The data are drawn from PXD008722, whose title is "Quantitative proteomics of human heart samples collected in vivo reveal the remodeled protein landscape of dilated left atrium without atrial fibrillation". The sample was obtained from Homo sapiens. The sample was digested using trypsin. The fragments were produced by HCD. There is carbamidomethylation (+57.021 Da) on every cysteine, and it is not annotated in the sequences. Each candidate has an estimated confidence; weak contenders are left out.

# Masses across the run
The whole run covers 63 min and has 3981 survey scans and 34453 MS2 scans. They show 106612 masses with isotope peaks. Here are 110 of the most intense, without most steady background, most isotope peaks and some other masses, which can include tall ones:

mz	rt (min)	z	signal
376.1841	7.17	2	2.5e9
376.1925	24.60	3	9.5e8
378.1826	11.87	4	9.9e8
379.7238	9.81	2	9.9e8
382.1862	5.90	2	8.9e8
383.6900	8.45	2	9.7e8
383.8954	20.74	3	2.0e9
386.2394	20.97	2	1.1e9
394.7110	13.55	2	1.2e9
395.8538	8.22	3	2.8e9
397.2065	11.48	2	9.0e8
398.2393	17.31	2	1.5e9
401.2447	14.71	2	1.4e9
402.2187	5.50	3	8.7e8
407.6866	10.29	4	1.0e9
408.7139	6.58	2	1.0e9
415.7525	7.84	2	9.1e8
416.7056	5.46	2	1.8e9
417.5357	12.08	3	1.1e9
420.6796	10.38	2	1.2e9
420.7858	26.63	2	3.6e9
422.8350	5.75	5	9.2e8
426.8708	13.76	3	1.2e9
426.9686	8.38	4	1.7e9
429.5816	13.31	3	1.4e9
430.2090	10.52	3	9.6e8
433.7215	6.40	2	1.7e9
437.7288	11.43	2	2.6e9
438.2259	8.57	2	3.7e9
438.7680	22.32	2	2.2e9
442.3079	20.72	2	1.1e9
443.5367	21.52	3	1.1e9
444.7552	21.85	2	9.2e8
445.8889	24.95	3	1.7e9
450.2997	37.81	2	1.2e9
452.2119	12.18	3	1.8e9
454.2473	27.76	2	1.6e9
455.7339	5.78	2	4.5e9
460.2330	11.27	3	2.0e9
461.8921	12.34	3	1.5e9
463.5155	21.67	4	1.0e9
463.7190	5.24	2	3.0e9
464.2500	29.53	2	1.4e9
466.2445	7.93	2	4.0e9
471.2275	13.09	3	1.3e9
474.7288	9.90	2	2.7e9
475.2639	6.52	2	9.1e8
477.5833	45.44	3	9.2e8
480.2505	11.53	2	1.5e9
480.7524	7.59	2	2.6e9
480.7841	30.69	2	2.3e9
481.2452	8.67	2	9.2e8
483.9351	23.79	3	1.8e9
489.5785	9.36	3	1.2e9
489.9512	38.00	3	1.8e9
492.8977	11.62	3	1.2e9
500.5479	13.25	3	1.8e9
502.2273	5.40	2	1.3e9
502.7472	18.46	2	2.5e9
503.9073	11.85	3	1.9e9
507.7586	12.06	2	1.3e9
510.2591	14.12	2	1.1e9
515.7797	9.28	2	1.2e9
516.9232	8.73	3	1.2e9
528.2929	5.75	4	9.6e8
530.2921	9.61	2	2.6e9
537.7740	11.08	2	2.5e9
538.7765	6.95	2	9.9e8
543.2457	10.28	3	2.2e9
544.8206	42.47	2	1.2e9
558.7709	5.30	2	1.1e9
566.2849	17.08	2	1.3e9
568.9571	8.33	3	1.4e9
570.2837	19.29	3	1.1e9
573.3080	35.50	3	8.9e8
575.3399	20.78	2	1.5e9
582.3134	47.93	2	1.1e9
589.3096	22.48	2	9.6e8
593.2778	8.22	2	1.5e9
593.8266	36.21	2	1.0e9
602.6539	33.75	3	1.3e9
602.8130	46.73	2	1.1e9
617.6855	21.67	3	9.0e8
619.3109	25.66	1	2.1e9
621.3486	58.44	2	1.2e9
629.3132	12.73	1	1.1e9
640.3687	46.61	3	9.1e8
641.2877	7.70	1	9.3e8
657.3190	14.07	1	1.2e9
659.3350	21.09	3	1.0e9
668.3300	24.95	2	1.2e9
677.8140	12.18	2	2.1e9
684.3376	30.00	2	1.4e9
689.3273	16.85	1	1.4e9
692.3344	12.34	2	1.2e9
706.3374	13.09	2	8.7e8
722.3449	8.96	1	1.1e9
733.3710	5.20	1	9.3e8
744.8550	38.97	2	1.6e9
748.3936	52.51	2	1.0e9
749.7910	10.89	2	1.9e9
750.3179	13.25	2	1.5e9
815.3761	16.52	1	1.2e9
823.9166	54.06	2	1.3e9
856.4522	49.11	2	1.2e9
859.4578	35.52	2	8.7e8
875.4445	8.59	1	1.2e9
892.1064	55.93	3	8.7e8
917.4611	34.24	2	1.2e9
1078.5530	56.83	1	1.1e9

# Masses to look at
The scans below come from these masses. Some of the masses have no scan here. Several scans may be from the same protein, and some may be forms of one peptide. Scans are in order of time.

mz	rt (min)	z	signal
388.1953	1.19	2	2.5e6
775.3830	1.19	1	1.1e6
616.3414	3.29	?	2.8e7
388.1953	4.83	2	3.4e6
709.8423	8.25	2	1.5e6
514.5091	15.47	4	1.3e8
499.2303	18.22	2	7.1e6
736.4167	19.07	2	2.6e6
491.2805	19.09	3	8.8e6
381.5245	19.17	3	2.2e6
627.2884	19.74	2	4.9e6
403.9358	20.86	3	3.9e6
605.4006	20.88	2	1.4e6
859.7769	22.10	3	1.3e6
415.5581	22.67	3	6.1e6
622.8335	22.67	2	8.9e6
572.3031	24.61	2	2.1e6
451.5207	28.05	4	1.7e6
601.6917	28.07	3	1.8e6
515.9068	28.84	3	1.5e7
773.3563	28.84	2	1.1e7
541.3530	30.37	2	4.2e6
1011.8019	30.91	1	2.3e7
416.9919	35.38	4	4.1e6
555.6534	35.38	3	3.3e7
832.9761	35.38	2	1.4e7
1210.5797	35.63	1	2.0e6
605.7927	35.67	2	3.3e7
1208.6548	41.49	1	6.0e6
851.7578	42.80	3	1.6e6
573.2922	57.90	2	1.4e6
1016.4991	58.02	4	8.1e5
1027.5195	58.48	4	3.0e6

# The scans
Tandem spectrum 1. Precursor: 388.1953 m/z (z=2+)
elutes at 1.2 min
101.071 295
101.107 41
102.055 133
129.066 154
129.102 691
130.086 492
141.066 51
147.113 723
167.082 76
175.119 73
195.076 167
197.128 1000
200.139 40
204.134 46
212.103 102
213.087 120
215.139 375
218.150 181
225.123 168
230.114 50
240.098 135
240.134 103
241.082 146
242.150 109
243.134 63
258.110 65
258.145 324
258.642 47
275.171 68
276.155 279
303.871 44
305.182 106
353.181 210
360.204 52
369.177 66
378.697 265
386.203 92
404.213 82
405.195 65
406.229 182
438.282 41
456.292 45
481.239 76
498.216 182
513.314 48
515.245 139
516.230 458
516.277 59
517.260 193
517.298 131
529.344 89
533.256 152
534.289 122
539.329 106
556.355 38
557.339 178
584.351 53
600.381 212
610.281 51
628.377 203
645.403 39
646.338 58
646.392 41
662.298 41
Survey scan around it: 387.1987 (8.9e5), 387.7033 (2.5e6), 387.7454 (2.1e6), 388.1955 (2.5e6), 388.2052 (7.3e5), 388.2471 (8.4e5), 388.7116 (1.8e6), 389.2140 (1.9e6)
Assignments: 101.107 immonium K, 102.055 a1+, 129.102 y1-H2O+, 130.086 y1-NH3+, 147.113 y1+, 215.139 a2+, 225.123 b2-H2O+, 240.098 int. AGE-H2O, 242.150 int. IAG, 243.134 b2+, 258.110 int. AGE, 258.145 y2-H2O+, 276.155 y2+, 353.181 b4-H2O+, 405.195 y3+, 515.245 y5-H2O+, 516.230 y5-NH3+, 533.256 y5+, 646.338 y6+
Top candidate: EIAGEEK [95%]

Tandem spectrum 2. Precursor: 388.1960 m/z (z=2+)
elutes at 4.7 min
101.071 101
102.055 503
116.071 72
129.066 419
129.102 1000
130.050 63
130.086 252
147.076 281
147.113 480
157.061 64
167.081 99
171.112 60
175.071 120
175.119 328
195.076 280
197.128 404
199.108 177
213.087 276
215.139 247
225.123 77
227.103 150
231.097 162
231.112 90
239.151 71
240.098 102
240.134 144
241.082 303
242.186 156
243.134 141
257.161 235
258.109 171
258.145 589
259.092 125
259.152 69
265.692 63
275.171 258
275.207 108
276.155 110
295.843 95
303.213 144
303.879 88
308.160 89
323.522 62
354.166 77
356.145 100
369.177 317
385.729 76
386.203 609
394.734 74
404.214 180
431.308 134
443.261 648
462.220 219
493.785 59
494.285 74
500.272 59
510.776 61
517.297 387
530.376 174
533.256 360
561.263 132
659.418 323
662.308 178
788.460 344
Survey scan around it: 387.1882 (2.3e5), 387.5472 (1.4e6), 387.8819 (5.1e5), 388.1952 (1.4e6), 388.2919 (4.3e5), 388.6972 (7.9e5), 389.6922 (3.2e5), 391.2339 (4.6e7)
The same precursor as scan 1, but 4 min later. Recurring here: scan 1's b2+, y1+, y2+ and y5+.
Assignments: 102.055 a1+, 129.102 y1-H2O+, 130.086 y1-NH3+, 147.113 y1+, 215.139 a2+, 225.123 b2-H2O+, 240.098 int. AGE-H2O, 243.134 b2+, 258.109 int. AGE, 258.145 y2-H2O+, 276.155 y2+, 462.220 y4+, 533.256 y5+
Top candidate: EIAGEEK [95%]
Looks chimeric with: SSTPEEVKKR (3+), giving 175.071 b2+, 175.119 y1+, 303.213 y2+, 431.308 y3+, 530.376 y4+, 659.418 y5+, 788.460 y6+

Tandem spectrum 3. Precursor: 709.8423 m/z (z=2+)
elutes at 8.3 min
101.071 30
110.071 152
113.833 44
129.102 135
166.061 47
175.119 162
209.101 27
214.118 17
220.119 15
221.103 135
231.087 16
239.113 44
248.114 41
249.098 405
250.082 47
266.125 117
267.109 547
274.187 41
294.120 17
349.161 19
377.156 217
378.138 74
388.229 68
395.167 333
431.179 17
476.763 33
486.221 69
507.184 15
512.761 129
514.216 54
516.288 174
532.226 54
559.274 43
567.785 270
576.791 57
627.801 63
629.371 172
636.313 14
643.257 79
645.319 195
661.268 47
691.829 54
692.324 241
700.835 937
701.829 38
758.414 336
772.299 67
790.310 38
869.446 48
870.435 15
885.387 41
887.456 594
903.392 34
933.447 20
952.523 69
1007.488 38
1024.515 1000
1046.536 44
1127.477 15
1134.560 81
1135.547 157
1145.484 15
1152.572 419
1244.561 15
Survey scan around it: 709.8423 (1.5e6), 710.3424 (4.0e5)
Assignments: 101.071 immonium Q, 110.071 immonium H, 175.119 y1+, 214.118 int. NV, 239.113 a2+, 249.098 b2-H2O+, 266.125 int. HQ, 267.109 b2+, 274.187 y2+, 377.156 b3-H2O+, 378.138 b3-NH3+, 388.229 y3+, 395.167 b3+, 512.761 y8++, 514.216 b4-H2O+, 516.288 y4+, 532.226 b4+, 567.785 y9-H2O++, 576.791 y9++, 629.371 y5+, 636.313 y10-H2O++, 643.257 b5-H2O+, 645.319 y10++, 661.268 b5+, 700.835 precursor-H2O++, 758.414 y6+, 772.299 b6-H2O+, 790.310 b6+, 869.446 y7-H2O+, 870.435 y7-NH3+, 885.387 b7-H2O+, 887.456 y7+, 903.392 b7+, 1007.488 y8-NH3+, 1024.515 y8+, 1127.477 b9-H2O+, 1134.560 y9-H2O+, 1135.547 y9-NH3+, 1152.572 y9+, 1244.561 b10+
Top candidate: EHQHEEIQNVR [99%]

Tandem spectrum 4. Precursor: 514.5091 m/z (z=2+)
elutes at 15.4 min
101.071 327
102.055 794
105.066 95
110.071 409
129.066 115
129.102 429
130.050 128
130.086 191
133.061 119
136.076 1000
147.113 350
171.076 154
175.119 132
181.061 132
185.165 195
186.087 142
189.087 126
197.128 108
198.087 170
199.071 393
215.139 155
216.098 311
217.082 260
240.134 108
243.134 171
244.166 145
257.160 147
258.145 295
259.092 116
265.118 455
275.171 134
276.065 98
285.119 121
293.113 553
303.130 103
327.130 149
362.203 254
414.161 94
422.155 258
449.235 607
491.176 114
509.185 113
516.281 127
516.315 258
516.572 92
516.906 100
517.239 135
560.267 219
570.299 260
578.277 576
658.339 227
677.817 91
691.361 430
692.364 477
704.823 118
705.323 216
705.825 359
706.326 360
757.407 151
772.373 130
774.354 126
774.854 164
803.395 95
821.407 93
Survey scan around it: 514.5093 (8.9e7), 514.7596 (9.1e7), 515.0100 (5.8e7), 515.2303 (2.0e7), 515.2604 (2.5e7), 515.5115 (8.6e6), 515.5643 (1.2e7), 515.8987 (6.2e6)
Assignments: no ion series assigned
Top candidate: no peptide assigned

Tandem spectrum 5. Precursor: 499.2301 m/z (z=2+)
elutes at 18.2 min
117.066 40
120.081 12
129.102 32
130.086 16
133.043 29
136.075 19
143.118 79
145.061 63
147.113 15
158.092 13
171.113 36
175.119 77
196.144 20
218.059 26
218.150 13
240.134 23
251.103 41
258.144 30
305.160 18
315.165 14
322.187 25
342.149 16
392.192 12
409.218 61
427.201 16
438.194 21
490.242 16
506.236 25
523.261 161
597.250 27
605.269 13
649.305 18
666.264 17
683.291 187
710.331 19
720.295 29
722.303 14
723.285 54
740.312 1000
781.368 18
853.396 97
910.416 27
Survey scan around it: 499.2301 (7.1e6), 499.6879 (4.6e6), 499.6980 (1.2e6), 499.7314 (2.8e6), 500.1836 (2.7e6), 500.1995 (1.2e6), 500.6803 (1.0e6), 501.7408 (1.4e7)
Assignments: 117.066 a2+, 120.081 immonium F, 133.043 immonium C(cam), 143.118 int. GL-CO, 145.061 b2+, 158.092 y1-NH3+, 171.113 int. GL, 175.119 y1+, 218.059 int. GC, 240.134 b3-H2O+, 258.144 b3+, 305.160 y2-NH3+, 315.165 b4+, 322.187 y2+, 342.149 y5++, 392.192 y3-NH3+, 409.218 y3+, 427.201 y7++, 506.236 y4-NH3+, 523.261 y4+, 666.264 y5-NH3+, 683.291 y5+, 722.303 y6-H2O+, 723.285 y6-NH3+, 740.312 y6+, 853.396 y7+, 910.416 y8+
Top candidate: SGLGCNSFR [99%]

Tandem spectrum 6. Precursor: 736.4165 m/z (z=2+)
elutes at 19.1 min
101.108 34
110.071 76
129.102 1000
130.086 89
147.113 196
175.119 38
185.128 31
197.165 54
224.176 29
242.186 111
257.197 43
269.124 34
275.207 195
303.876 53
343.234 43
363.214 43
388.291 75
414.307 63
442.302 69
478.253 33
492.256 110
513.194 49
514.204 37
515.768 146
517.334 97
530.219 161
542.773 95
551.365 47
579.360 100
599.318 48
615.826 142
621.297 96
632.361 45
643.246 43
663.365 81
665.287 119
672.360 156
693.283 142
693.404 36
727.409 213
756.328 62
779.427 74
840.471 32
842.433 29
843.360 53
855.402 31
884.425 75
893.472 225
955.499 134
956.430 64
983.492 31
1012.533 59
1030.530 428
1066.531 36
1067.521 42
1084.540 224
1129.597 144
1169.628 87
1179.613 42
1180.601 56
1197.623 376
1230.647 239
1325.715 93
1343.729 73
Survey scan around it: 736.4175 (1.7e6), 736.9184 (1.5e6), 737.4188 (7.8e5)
Assignments: 101.108 a1+, 110.071 immonium H, 129.102 y1-H2O+, 130.086 y1-NH3+, 147.113 y1+, 224.176 b2-H2O+, 242.186 b2+, 257.197 y2-H2O+, 275.207 y2+, 343.234 b3+, 388.291 y3+, 414.307 a4+, 442.302 b4+, 478.253 b8++, 514.204 int. HNFD, 515.768 y8++, 517.334 y4+, 542.773 b9++, 551.365 a5+, 579.360 b5+, 599.318 b10++, 615.826 y10++, 632.361 y5+, 663.365 b11++, 693.404 b6+, 727.409 precursor-H2O++, 779.427 y6+, 840.471 b7+, 893.472 y7+, 955.499 b8+, 1030.530 y8+, 1066.531 b9-H2O+, 1067.521 b9-NH3+, 1084.540 b9+, 1129.597 y9+, 1169.628 a10+, 1179.613 b10-H2O+, 1180.601 b10-NH3+, 1197.623 b10+, 1230.647 y10+, 1325.715 b11+, 1343.729 y11+
Top candidate: KLTVHNFDELKK [99%]

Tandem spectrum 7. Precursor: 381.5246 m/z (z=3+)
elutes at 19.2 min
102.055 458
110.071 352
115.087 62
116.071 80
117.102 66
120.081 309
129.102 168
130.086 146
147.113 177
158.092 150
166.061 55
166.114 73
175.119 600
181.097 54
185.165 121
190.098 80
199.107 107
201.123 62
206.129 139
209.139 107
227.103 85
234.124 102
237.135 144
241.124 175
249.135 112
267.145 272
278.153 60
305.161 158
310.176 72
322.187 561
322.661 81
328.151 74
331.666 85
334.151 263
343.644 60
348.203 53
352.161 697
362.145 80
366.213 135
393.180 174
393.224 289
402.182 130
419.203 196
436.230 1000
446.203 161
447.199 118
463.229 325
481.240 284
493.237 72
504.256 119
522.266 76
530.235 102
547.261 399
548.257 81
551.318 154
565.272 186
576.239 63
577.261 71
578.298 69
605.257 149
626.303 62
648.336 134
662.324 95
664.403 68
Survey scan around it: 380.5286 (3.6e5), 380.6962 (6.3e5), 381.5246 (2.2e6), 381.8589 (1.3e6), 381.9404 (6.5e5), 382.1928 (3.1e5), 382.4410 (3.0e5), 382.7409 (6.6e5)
Assignments: 102.055 immonium E, 110.071 immonium H, 120.081 immonium F, 158.092 y1-NH3+, 175.119 y1+, 199.107 int. PE-CO, 227.103 int. PE, 241.124 b4++, 249.135 b2-H2O+, 267.145 b2+, 305.161 y2-NH3+, 322.187 y2+, 322.661 y5-H2O++, 331.666 y5++, 348.203 b3-H2O+, 366.213 b3+, 419.203 y3-NH3+, 436.230 y3+, 463.229 b4-H2O+, 481.240 b4+, 547.261 y4-H2O+, 565.272 y4+, 578.298 b5+, 662.324 y5+
Top candidate: LH(ox)VDPENFR [70%]

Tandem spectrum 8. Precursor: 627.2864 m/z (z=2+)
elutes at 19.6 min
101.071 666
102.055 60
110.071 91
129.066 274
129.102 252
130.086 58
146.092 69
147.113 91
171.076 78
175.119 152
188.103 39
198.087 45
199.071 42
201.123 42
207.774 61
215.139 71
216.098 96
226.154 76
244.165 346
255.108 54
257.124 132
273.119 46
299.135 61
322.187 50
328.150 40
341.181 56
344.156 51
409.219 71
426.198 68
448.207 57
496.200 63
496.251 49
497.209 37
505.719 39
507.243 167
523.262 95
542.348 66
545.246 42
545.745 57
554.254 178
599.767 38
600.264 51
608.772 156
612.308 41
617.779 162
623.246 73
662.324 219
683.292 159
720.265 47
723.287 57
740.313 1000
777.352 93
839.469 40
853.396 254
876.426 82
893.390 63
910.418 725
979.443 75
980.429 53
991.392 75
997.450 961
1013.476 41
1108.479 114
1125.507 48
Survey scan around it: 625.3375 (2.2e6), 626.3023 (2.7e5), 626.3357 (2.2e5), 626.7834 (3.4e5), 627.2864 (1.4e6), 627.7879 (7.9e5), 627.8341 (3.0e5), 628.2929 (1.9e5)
Against scan 5, this peptide measures about 256.11 Da heavier. Recurring here: that scan's y1+, y2+, y3+, y4+, y5+, y6+, y7+ and y8+.
Assignments: 101.071 a2+, 129.066 b2+, 175.119 y1+, 188.103 int. QS-CO, 198.087 int. QS-H2O, 216.098 int. QS, 255.108 int. QSG-H2O, 257.124 b3+, 273.119 int. QSG, 322.187 y2+, 344.156 b4+, 409.219 y3+, 496.251 b6-H2O+, 523.262 y4+, 554.254 b7-NH3+, 683.292 y5+, 723.287 y6-NH3+, 740.313 y6+, 853.396 y7+, 893.390 y8-NH3+, 910.418 y8+, 979.443 y9-H2O+, 980.429 y9-NH3+, 997.450 y9+, 1108.479 y10-NH3+, 1125.507 y10+
Top candidate: GAQSGLGCNSFR [99%]

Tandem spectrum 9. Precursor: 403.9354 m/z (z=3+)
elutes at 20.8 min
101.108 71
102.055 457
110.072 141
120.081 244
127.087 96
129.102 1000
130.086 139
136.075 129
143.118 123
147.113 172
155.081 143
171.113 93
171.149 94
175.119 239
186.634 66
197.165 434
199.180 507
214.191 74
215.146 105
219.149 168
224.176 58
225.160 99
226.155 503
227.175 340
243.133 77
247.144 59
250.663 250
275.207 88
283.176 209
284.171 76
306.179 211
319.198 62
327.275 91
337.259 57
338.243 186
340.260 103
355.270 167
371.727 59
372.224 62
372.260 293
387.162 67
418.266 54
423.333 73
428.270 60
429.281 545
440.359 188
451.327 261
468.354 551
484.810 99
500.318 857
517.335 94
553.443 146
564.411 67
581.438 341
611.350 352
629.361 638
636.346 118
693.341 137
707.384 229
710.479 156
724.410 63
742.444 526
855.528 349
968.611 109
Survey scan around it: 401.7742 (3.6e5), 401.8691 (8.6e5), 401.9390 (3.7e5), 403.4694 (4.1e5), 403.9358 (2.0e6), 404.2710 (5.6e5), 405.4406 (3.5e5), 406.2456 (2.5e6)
Assignments: 101.108 a1+, 102.055 immonium E, 127.087 int. GP-CO, 129.102 y1-H2O+, 130.086 y1-NH3+, 147.113 y1+, 155.081 int. GP, 186.634 y3++, 199.180 int. IL-CO, 214.191 a2+, 215.146 y4++, 224.176 b2-H2O+, 225.160 b2-NH3+, 226.155 int. PK, 227.175 int. IL, 243.133 int. LE, 250.663 y5++, 275.207 y2+, 283.176 int. GPK, 306.179 y6-H2O++, 327.275 a3+, 337.259 b3-H2O+, 338.243 b3-NH3+, 340.260 int. ILL, 355.270 b3+, 371.727 y7++, 372.260 y3+, 428.270 y8++, 429.281 y4+, 440.359 a4+, 451.327 b4-NH3+, 468.354 b4+, 484.810 y9++, 500.318 y5+, 553.443 a5+, 564.411 b5-NH3+, 581.438 b5+, 611.350 y6-H2O+, 629.361 y6+, 710.479 b6+, 742.444 y7+, 855.528 y8+, 968.611 y9+
Top candidate: KILLLEAGPKK [99%]

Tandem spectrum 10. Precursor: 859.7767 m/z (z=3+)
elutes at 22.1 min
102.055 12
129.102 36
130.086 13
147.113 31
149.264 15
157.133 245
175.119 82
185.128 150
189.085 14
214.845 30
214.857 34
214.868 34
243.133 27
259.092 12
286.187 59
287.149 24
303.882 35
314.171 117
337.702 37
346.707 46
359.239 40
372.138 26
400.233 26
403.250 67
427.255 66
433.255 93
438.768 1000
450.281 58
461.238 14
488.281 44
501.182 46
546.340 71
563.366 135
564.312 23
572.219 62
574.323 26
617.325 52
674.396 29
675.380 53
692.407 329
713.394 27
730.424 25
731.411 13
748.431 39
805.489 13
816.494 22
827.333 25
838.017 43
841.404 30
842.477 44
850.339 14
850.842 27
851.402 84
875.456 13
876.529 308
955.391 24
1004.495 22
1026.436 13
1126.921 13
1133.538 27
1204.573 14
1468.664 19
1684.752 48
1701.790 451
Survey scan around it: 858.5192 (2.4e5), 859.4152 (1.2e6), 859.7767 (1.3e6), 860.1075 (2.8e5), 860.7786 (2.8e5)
Assignments: no ion series assigned
Top candidate: no confident match

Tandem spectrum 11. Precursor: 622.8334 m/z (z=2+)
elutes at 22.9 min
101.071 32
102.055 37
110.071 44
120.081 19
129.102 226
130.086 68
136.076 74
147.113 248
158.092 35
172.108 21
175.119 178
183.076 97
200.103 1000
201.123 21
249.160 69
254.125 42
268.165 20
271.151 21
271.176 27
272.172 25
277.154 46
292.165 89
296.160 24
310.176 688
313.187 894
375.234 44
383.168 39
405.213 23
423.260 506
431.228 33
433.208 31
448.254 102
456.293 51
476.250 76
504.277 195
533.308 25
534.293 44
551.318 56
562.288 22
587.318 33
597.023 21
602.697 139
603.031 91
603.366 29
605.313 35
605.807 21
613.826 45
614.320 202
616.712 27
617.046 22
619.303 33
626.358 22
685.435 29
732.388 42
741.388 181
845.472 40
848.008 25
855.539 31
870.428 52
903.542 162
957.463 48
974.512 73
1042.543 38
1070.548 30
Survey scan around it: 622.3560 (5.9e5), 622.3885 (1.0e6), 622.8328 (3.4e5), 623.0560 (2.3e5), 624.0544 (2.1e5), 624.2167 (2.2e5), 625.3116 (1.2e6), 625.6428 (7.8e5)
Assignments: 102.055 immonium E, 158.092 y1-NH3+, 175.119 y1+, 254.125 b2-NH3+, 271.151 b2+, 271.176 y2-NH3+, 375.234 y3+, 383.168 b3-NH3+, 504.277 y4+, 613.826 precursor-H2O++, 614.320 precursor-NH3++, 619.303 y5+, 626.358 b5+, 732.388 y6+, 741.388 b6+, 845.472 y7+, 870.428 b7+, 957.463 b8+, 974.512 y8+, 1070.548 b9+
Top candidate: NREILDESLR [99%]

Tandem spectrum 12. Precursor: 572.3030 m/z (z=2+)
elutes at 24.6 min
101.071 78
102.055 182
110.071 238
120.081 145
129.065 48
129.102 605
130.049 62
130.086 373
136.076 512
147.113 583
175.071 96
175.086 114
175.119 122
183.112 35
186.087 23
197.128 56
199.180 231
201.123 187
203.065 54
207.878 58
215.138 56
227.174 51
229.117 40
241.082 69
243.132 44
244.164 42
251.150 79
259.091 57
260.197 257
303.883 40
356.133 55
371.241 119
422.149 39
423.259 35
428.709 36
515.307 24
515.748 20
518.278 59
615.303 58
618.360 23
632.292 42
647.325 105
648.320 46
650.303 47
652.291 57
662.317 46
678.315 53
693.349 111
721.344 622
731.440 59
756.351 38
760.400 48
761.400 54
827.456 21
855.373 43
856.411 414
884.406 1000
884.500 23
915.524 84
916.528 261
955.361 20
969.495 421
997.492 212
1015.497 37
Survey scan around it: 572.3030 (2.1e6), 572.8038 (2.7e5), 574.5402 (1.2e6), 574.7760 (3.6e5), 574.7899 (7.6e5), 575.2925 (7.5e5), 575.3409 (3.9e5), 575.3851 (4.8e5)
Assignments: 120.081 immonium F, 129.102 y1-H2O+, 130.086 y1-NH3+, 136.076 immonium Y, 147.113 y1+, 260.197 y2+, 423.259 y3+, 632.292 b5-H2O+, 650.303 b5+, 693.349 a6+, 721.344 b6+, 827.456 y7+, 856.411 a7+, 884.406 b7+, 969.495 a8+, 997.492 b8+
Top candidate: CRVFSAYIK [99%]

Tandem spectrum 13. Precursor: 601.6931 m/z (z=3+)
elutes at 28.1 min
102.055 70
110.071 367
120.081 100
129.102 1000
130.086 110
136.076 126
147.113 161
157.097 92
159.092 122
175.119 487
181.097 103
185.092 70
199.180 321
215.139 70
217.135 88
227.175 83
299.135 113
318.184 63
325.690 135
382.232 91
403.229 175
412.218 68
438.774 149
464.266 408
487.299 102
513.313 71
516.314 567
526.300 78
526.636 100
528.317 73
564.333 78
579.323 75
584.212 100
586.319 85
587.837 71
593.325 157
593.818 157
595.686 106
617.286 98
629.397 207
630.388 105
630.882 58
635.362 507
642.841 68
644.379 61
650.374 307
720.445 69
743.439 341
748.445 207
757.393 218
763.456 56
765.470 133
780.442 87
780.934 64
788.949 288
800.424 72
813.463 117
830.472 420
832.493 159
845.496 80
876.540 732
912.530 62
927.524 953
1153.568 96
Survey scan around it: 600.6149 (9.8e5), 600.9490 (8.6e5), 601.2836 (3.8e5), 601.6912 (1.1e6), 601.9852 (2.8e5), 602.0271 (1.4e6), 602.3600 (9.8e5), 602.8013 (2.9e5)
Assignments: 110.071 immonium H, 157.097 int. PS-CO, 175.119 y1+, 185.092 int. PS, 199.180 a2+, 227.175 b2+, 299.135 int. PSN, 318.184 b5++, 403.229 y3+, 412.218 int. PSNI, 438.774 b7++, 464.266 y8++, 487.299 b8++, 513.313 int. RDIK, 516.314 y4+, 526.300 y13+++, 526.636 y13+++ isotope, 528.317 y9++, 579.323 b10-NH3++, 587.837 b10++, 595.686 precursor-H2O+++, 629.397 y5+, 635.362 b5+, 644.379 b11++, 743.439 y6+, 748.445 b6+, 780.442 y13-NH3++, 788.949 y13++, 830.472 y7+, 845.496 y14++, 876.540 b7+, 927.524 y8+
Top candidate: IIHRDIKPSNILLDR [99%]

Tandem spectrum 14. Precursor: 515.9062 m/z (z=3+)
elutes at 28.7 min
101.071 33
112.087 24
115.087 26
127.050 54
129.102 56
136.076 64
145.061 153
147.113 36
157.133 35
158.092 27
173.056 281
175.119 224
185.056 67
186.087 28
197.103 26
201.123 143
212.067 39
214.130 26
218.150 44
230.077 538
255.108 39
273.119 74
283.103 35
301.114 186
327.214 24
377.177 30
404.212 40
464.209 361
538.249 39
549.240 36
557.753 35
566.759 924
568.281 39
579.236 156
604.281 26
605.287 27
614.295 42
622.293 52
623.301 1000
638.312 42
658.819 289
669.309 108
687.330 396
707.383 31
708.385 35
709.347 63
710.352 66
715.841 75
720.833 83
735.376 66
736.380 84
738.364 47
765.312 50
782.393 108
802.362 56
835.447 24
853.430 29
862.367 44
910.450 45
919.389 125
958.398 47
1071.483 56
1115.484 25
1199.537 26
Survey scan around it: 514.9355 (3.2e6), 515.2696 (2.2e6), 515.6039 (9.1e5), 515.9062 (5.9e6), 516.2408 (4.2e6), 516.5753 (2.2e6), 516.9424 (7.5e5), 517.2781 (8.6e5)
Assignments: 112.087 immonium R-NH3, 145.061 a2+, 158.092 y1-NH3+, 173.056 b2+, 175.119 y1+, 186.087 int. GGA, 212.067 b3-H2O+, 214.130 int. GR, 230.077 b3+, 273.119 y2-NH3+, 283.103 b4-H2O+, 301.114 b4+, 327.214 int. LGR, 377.177 y3+, 464.209 y4+, 538.249 y9++, 557.753 y10-H2O++, 566.759 y10++, 579.236 y5+, 614.295 y11-H2O++, 623.301 y11++, 658.819 y12++, 687.330 y13++, 715.841 y14++, 765.312 y6+, 862.367 y7+, 919.389 y8+, 1115.484 y10-NH3+
Top candidate: DGGALGRGPWDSSDR [99%]
Looks chimeric with: SRYQSLVAAYGEAK (3+), giving 147.113 y1+, 218.150 y2+, 404.212 y4+, 622.293 b5+, 638.312 y6+, 709.347 y7+, 735.376 b6+

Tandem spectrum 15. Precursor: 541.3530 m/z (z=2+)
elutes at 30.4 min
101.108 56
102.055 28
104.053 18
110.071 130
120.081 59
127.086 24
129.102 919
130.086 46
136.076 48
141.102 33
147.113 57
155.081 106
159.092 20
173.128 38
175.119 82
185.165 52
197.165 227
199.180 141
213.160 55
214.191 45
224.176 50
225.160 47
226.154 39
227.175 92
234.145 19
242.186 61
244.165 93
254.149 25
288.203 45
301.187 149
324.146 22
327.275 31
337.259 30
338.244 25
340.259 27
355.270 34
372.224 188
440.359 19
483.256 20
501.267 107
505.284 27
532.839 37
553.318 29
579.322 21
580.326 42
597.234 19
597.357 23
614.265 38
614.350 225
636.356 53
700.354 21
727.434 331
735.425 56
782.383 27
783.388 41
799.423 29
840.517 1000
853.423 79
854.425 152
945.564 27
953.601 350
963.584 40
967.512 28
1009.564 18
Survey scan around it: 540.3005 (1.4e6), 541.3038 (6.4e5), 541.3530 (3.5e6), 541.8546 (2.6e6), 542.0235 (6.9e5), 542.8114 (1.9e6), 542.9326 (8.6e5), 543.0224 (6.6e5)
Against scan 9, this peptide measures about 128.09 Da lighter. The peaks in common include scan 9's b3+ and y1+. Moved by the same mass: scan 9's y3+ to 244.165 (y2+ here), y4+ to 301.187 (y3+ here), y5+ to 372.224 (y4+ here), y6+ to 501.267 (y5+ here), y7+ to 614.350 (y6+ here).
Assignments: 101.108 a1+, 102.055 immonium E, 127.086 int. GP-CO, 129.102 y1-H2O+, 130.086 y1-NH3+, 147.113 y1+, 155.081 int. GP, 199.180 int. IL-CO, 214.191 a2+, 224.176 b2-H2O+, 225.160 b2-NH3+, 226.154 y2-H2O+, 227.175 int. IL, 242.186 b2+, 244.165 y2+, 301.187 y3+, 327.275 a3+, 337.259 b3-H2O+, 338.244 b3-NH3+, 340.259 int. ILL, 355.270 b3+, 372.224 y4+, 483.256 y5-H2O+, 501.267 y5+, 532.839 precursor-NH3++, 614.350 y6+, 727.434 y7+, 840.517 y8+, 953.601 y9+
Top candidate: KILLLEAGPK [99%]

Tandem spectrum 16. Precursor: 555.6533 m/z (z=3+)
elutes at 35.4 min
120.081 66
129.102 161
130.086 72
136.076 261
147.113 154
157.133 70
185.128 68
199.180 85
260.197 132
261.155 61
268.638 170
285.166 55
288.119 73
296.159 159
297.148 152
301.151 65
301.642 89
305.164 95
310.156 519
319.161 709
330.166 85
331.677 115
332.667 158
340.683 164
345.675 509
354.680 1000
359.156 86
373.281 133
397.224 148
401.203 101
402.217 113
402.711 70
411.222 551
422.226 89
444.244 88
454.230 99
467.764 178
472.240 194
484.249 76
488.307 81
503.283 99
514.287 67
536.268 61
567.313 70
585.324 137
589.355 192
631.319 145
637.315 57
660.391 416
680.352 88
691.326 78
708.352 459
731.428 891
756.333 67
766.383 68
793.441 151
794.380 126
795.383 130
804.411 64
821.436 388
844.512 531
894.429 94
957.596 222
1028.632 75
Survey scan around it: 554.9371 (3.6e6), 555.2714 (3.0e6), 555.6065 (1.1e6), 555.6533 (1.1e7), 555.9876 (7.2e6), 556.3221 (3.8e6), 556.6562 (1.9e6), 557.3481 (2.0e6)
Assignments: 129.102 y1-H2O+, 130.086 y1-NH3+, 147.113 y1+, 157.133 int. AL-CO, 185.128 int. AL, 260.197 y2+, 268.638 b4++, 285.166 b2+, 288.119 int. ATD, 310.156 b5-H2O++, 319.161 b5++, 330.166 int. TDL, 345.675 b6-H2O++, 354.680 b6++, 359.156 int. AATD, 373.281 y3+, 401.203 int. ATDL, 402.217 b7-H2O++, 402.711 b7-NH3++, 411.222 b7++, 422.226 b3+, 467.764 b8++, 488.307 y4+, 503.283 b9++, 536.268 b4+, 589.355 y5+, 637.315 b5+, 660.391 y6+, 691.326 b6-NH3+, 708.352 b6+, 731.428 y7+, 793.441 a7+, 804.411 b7-NH3+, 821.436 b7+, 844.512 y8+, 957.596 y9+, 1028.632 y10+
Top candidate: QRHNTALLAATDLLK [99%]

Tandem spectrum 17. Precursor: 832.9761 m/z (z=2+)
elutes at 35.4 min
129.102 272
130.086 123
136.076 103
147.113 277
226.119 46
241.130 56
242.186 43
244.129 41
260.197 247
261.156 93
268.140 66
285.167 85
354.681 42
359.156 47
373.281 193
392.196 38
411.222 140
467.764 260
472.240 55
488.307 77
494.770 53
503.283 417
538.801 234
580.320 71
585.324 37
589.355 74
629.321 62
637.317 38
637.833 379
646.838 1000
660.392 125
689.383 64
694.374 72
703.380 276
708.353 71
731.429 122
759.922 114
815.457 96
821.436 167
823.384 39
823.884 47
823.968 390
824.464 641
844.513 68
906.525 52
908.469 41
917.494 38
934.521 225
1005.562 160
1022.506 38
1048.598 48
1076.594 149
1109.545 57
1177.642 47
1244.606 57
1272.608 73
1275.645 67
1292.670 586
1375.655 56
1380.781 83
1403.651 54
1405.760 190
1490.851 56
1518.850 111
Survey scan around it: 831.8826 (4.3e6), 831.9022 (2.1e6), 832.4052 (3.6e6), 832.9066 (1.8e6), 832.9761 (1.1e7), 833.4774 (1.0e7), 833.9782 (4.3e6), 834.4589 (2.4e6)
Same neutral mass as scan 16, at another charge and at about the same time. The peaks in common include scan 16's y1+, y2+, y3+, y4+, y5+, y6+, y7+ and y8+.
Assignments: 129.102 y1-H2O+, 130.086 y1-NH3+, 147.113 y1+, 226.119 int. AAT-H2O, 242.186 y2-H2O+, 244.129 int. AAT, 260.197 y2+, 268.140 b2-NH3+, 285.167 b2+, 359.156 int. AATD, 373.281 y3+, 411.222 b7++, 467.764 b8++, 488.307 y4+, 494.770 b9-NH3++, 503.283 b9++, 538.801 b10++, 580.320 b11-H2O++, 589.355 y5+, 637.317 b5+, 637.833 b12-H2O++, 646.838 b12++, 660.392 y6+, 694.374 b13-H2O++, 703.380 b13++, 708.353 b6+, 731.429 y7+, 759.922 b14++, 821.436 b7+, 823.968 precursor-H2O++, 824.464 precursor-NH3++, 844.513 y8+, 906.525 a8+, 917.494 b8-NH3+, 934.521 b8+, 1005.562 b9+, 1048.598 a10+, 1076.594 b10+, 1177.642 b11+, 1275.645 b12-NH3+, 1292.670 b12+, 1380.781 y13+, 1405.760 b13+, 1490.851 a14+, 1518.850 b14+
Top candidate: QRHNTALLAATDLLK [98%]

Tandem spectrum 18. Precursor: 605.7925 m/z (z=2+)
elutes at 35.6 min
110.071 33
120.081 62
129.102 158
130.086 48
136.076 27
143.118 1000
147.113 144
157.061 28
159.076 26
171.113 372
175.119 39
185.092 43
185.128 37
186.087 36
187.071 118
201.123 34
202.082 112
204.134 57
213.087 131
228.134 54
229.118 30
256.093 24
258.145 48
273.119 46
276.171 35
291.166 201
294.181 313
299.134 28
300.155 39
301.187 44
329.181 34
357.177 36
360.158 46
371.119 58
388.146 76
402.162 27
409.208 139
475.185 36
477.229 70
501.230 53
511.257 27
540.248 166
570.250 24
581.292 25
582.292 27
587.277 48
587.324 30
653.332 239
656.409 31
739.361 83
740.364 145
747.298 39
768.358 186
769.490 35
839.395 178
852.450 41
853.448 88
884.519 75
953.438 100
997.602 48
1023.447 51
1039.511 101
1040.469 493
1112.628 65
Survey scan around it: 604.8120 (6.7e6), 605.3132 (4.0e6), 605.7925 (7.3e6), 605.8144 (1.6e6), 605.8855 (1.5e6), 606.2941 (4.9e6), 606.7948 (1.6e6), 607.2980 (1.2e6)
Assignments: 120.081 immonium F, 129.102 y1-H2O+, 130.086 y1-NH3+, 143.118 a2+, 147.113 y1+, 159.076 int. AD-CO, 171.113 b2+, 186.087 int. NA, 187.071 int. AD, 201.123 int. DL-CO, 202.082 int. SN, 229.118 int. DL, 258.145 b3+, 273.119 int. SNA, 276.171 y2-H2O+, 294.181 y2+, 300.155 int. ADL, 360.158 int. DLM, 388.146 int. SNAD, 409.208 y3+, 475.185 int. DLMD, 540.248 y4+, 653.332 y5+, 768.358 y6+, 839.395 y7+, 953.438 y8+, 1023.447 y9-NH3+, 1040.469 y9+
Top candidate: AVSNADLMDFK [99%]

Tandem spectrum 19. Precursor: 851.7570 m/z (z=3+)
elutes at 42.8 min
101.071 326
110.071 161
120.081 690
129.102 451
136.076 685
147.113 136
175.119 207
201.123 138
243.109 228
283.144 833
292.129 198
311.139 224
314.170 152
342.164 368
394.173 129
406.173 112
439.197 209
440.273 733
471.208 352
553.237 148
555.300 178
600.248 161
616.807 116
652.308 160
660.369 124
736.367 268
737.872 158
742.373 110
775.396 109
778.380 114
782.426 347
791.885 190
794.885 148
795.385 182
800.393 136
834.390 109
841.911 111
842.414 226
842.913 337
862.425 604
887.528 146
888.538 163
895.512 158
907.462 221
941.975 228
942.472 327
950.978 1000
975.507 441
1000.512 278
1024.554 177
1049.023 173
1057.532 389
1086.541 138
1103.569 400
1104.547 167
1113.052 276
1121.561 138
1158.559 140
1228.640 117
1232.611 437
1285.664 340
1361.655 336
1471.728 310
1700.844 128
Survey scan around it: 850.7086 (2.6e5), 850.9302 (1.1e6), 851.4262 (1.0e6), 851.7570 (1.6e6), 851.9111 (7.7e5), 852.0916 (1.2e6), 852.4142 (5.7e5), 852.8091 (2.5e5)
Assignments: 101.071 immonium Q, 110.071 immonium H, 120.081 immonium F, 129.102 y1-H2O+, 136.076 immonium Y, 147.113 y1+, 201.123 int. SI, 243.109 int. QN, 283.144 a2+, 292.129 int. YQ, 311.139 b2+, 406.173 int. YQN, 439.197 b3+, 440.273 y3+, 553.237 b4+, 555.300 y4+, 652.308 b5+, 736.367 y13++, 782.426 y6+, 791.885 y14-NH3++, 800.393 y14++, 841.911 y15-H2O++, 842.414 y15-NH3++, 842.913 y15-NH3++ isotope, 895.512 y7+, 907.462 y16++, 941.975 y17-H2O++, 942.472 y17-NH3++, 950.978 y17++, 1000.512 y18++, 1024.554 y8+, 1049.023 y19-NH3++, 1057.532 y19++, 1113.052 y20-NH3++, 1121.561 y20++, 1228.640 y10+, 1285.664 y11+, 1471.728 y13+, 1700.844 y15+
Top candidate: FYQNVSITQGEGGFEINLDHRK via the M+1 peak [99%]

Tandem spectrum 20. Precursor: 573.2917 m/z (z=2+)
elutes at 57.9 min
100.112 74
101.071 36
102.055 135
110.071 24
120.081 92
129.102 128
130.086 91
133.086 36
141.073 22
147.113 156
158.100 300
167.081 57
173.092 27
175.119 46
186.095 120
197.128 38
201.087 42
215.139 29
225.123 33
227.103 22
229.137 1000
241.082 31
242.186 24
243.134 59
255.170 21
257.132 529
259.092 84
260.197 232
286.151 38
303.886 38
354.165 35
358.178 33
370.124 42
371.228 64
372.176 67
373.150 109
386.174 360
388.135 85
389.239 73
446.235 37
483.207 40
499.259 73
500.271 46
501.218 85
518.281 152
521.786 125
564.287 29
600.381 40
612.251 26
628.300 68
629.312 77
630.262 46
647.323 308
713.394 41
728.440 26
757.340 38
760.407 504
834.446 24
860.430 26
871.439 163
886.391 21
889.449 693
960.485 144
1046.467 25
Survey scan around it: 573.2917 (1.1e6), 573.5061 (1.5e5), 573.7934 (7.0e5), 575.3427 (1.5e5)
Assignments: 101.071 a1+, 102.055 immonium E, 129.102 y1-H2O+, 130.086 y1-NH3+, 147.113 y1+, 215.139 int. EL-CO, 225.123 int. EL-H2O, 241.082 int. EE-H2O, 242.186 y2-H2O+, 243.134 int. EL, 259.092 int. EE, 260.197 y2+, 354.165 int. ELE-H2O, 370.124 int. EEE-H2O, 371.228 y3-H2O+, 372.176 int. ELE, 388.135 int. EEE, 389.239 y3+, 500.271 y4-H2O+, 501.218 int. ELEE, 518.281 y4+, 564.287 precursor-H2O++, 628.300 b5+, 629.312 y5-H2O+, 647.323 y5+, 757.340 b6+, 760.407 y6+, 871.439 y7-H2O+, 889.449 y7+
Top candidate: QQELEEEIK [90%]

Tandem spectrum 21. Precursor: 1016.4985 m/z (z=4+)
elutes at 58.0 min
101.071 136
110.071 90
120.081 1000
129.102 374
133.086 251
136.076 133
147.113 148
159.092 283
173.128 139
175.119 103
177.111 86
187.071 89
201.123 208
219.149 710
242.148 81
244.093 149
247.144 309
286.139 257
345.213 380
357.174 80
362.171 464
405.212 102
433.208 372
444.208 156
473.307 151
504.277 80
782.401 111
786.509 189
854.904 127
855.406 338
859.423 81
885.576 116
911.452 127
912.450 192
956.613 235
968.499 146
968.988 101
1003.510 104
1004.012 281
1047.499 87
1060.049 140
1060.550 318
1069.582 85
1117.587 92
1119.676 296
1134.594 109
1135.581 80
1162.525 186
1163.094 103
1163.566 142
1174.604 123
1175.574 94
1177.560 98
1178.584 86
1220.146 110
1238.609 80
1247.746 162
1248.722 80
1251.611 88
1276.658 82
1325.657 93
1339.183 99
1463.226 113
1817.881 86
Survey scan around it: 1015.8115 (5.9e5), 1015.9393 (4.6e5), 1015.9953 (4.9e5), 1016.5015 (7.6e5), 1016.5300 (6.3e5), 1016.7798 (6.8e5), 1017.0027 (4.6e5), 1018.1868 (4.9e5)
Assignments: 101.071 immonium Q, 110.071 immonium H, 120.081 immonium F, 129.102 y1-H2O+, 136.076 immonium Y, 147.113 y1+, 159.092 immonium W, 173.128 int. SL-CO, 187.071 int. DA, 201.123 int. SL, 219.149 a2+, 242.148 int. LQ, 247.144 b2+, 286.139 int. VDA, 345.213 y3+, 362.171 b3+, 405.212 a4+, 433.208 b4+, 473.307 y4+, 786.509 y7+, 885.576 y8+, 956.613 y9+, 1119.676 y10+, 1247.746 y11+
Top candidate: FVDAVNSAFWSDADHTDFIDTAGAM(ox)LQYAVSLLKPTK via the M+2 peak [65%]; FVDAVNSAFW(ox)SDADHTDFIDTAGAMLQYAVSLLKPTK via the M+2 peak [25%]

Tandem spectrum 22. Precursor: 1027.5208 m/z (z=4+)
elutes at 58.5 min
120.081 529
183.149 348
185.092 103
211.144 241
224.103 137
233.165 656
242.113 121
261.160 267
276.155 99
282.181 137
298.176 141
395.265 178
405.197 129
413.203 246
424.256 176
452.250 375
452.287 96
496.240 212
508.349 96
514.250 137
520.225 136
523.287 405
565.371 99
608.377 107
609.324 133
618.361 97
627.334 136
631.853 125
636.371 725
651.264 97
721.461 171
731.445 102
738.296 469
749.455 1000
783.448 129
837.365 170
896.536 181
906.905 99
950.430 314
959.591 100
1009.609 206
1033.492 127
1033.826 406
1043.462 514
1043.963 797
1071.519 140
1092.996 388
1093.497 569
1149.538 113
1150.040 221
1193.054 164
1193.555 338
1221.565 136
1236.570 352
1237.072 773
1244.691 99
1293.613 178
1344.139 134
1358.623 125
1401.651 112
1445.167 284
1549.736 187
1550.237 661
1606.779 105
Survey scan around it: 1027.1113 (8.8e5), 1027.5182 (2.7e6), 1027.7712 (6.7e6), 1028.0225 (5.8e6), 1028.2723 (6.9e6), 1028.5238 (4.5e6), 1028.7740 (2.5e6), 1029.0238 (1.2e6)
Assignments: 120.081 immonium F, 224.103 int. PSG-H2O, 233.165 a2+, 242.113 int. PSG, 261.160 b2+, 276.155 y2+, 282.181 int. PIA, 298.176 int. LPS, 395.265 int. PIAL, 405.197 y3+, 413.203 int. PLSD, 452.250 int. PSGPI, 508.349 int. PIALL, 514.250 int. PLSDT, 520.225 y4+, 523.287 int. PSGPIA, 627.334 int. PLSDTL, 651.264 y5+, 738.296 y6+, 837.365 y7+, 906.905 y16++, 950.430 y17++, 1009.609 b10+, 1033.492 y28+++, 1033.826 y28+++ isotope, 1043.462 y18++, 1043.963 y18++ isotope, 1092.996 y19++, 1093.497 y19++ isotope, 1149.538 y20++, 1150.040 y20++ isotope, 1193.054 y21++, 1193.555 y21++ isotope, 1221.565 y11+, 1236.570 y22++, 1237.072 y22++ isotope, 1358.623 y12+, 1549.736 y28++, 1550.237 y28++ isotope
Top candidate: FLPSGPIALLPLSDTLSSLVWSTSHEHAAELVSMDEEK [99%]

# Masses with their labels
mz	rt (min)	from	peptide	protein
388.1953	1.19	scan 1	EIAGEEK	COL6A6
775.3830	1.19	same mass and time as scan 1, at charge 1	EIAGEEK	COL6A6
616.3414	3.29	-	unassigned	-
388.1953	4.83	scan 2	EIAGEEK	COL6A6
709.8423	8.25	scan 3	EHQHEEIQNVR	ATL3
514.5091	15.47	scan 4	unassigned	-
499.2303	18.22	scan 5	SGLGCNSFR	NPPA
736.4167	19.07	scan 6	KLTVHNFDELKK	COL6A6
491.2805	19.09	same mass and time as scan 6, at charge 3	KLTVHNFDELKK	COL6A6
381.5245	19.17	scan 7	LH(ox)VDPENFR (uncertain)	HBB (or a close relative), if the peptide is right
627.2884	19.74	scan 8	GAQSGLGCNSFR	NPPA
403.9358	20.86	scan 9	KILLLEAGPKK	COQ6
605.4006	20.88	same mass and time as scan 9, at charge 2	KILLLEAGPKK	COQ6
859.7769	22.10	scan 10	unassigned	-
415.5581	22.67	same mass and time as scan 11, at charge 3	NREILDESLR	PDCD6IP
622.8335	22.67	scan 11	NREILDESLR	PDCD6IP
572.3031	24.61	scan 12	CRVFSAYIK	ARPC1A
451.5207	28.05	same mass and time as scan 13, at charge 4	IIHRDIKPSNILLDR	MAP2K4
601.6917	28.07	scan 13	IIHRDIKPSNILLDR	MAP2K4
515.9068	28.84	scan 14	DGGALGRGPWDSSDR	NPPA
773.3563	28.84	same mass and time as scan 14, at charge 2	DGGALGRGPWDSSDR	NPPA
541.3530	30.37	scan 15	KILLLEAGPK	COQ6
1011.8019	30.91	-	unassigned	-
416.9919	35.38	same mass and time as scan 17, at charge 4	QRHNTALLAATDLLK	COQ6
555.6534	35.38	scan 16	QRHNTALLAATDLLK	COQ6
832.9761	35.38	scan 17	QRHNTALLAATDLLK	COQ6
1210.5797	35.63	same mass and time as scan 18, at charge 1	AVSNADLMDFK	NPPA
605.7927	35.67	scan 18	AVSNADLMDFK	NPPA
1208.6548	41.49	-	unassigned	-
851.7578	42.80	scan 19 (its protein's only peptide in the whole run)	FYQNVSITQGEGGFEINLDHRK via the M+1 peak	ATPAF2 (rests on one peptide)
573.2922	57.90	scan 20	QQELEEEIK	ATL3
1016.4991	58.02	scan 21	FVDAVNSAFWSDADHTDFIDTAGAM(ox)LQYAVSLLKPTK via the M+2 peak (site uncertain)	COQ6
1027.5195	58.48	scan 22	FLPSGPIALLPLSDTLSSLVWSTSHEHAAELVSMDEEK	COQ6

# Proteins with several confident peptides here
- Scans 1, 2 and 6: 2 peptides of Collagen alpha-6(VI) chain (COL6A6, A6NMZ7). These scans cover residues 582-588 and 1155-1166 of its 2263 residues.
- Scans 3 and 20: 2 peptides of Atlastin-3 (ATL3, Q6DD88). These scans cover residues 240-250 and 414-422 of its 541 residues.
- Scans 5, 8, 14 and 18: 4 peptides of Natriuretic peptides A (NPPA, P01160). These scans cover residues 31-41, 93-107 and 139-150 of its 151 residues.
- Scans 9, 15, 16, 17, 21 and 22: 5 peptides of Ubiquinone biosynthesis monooxygenase COQ6, mitochondrial (COQ6, Q9Y2Z9). These scans cover residues 64-74, 251-325 and 417-431 of its 468 residues.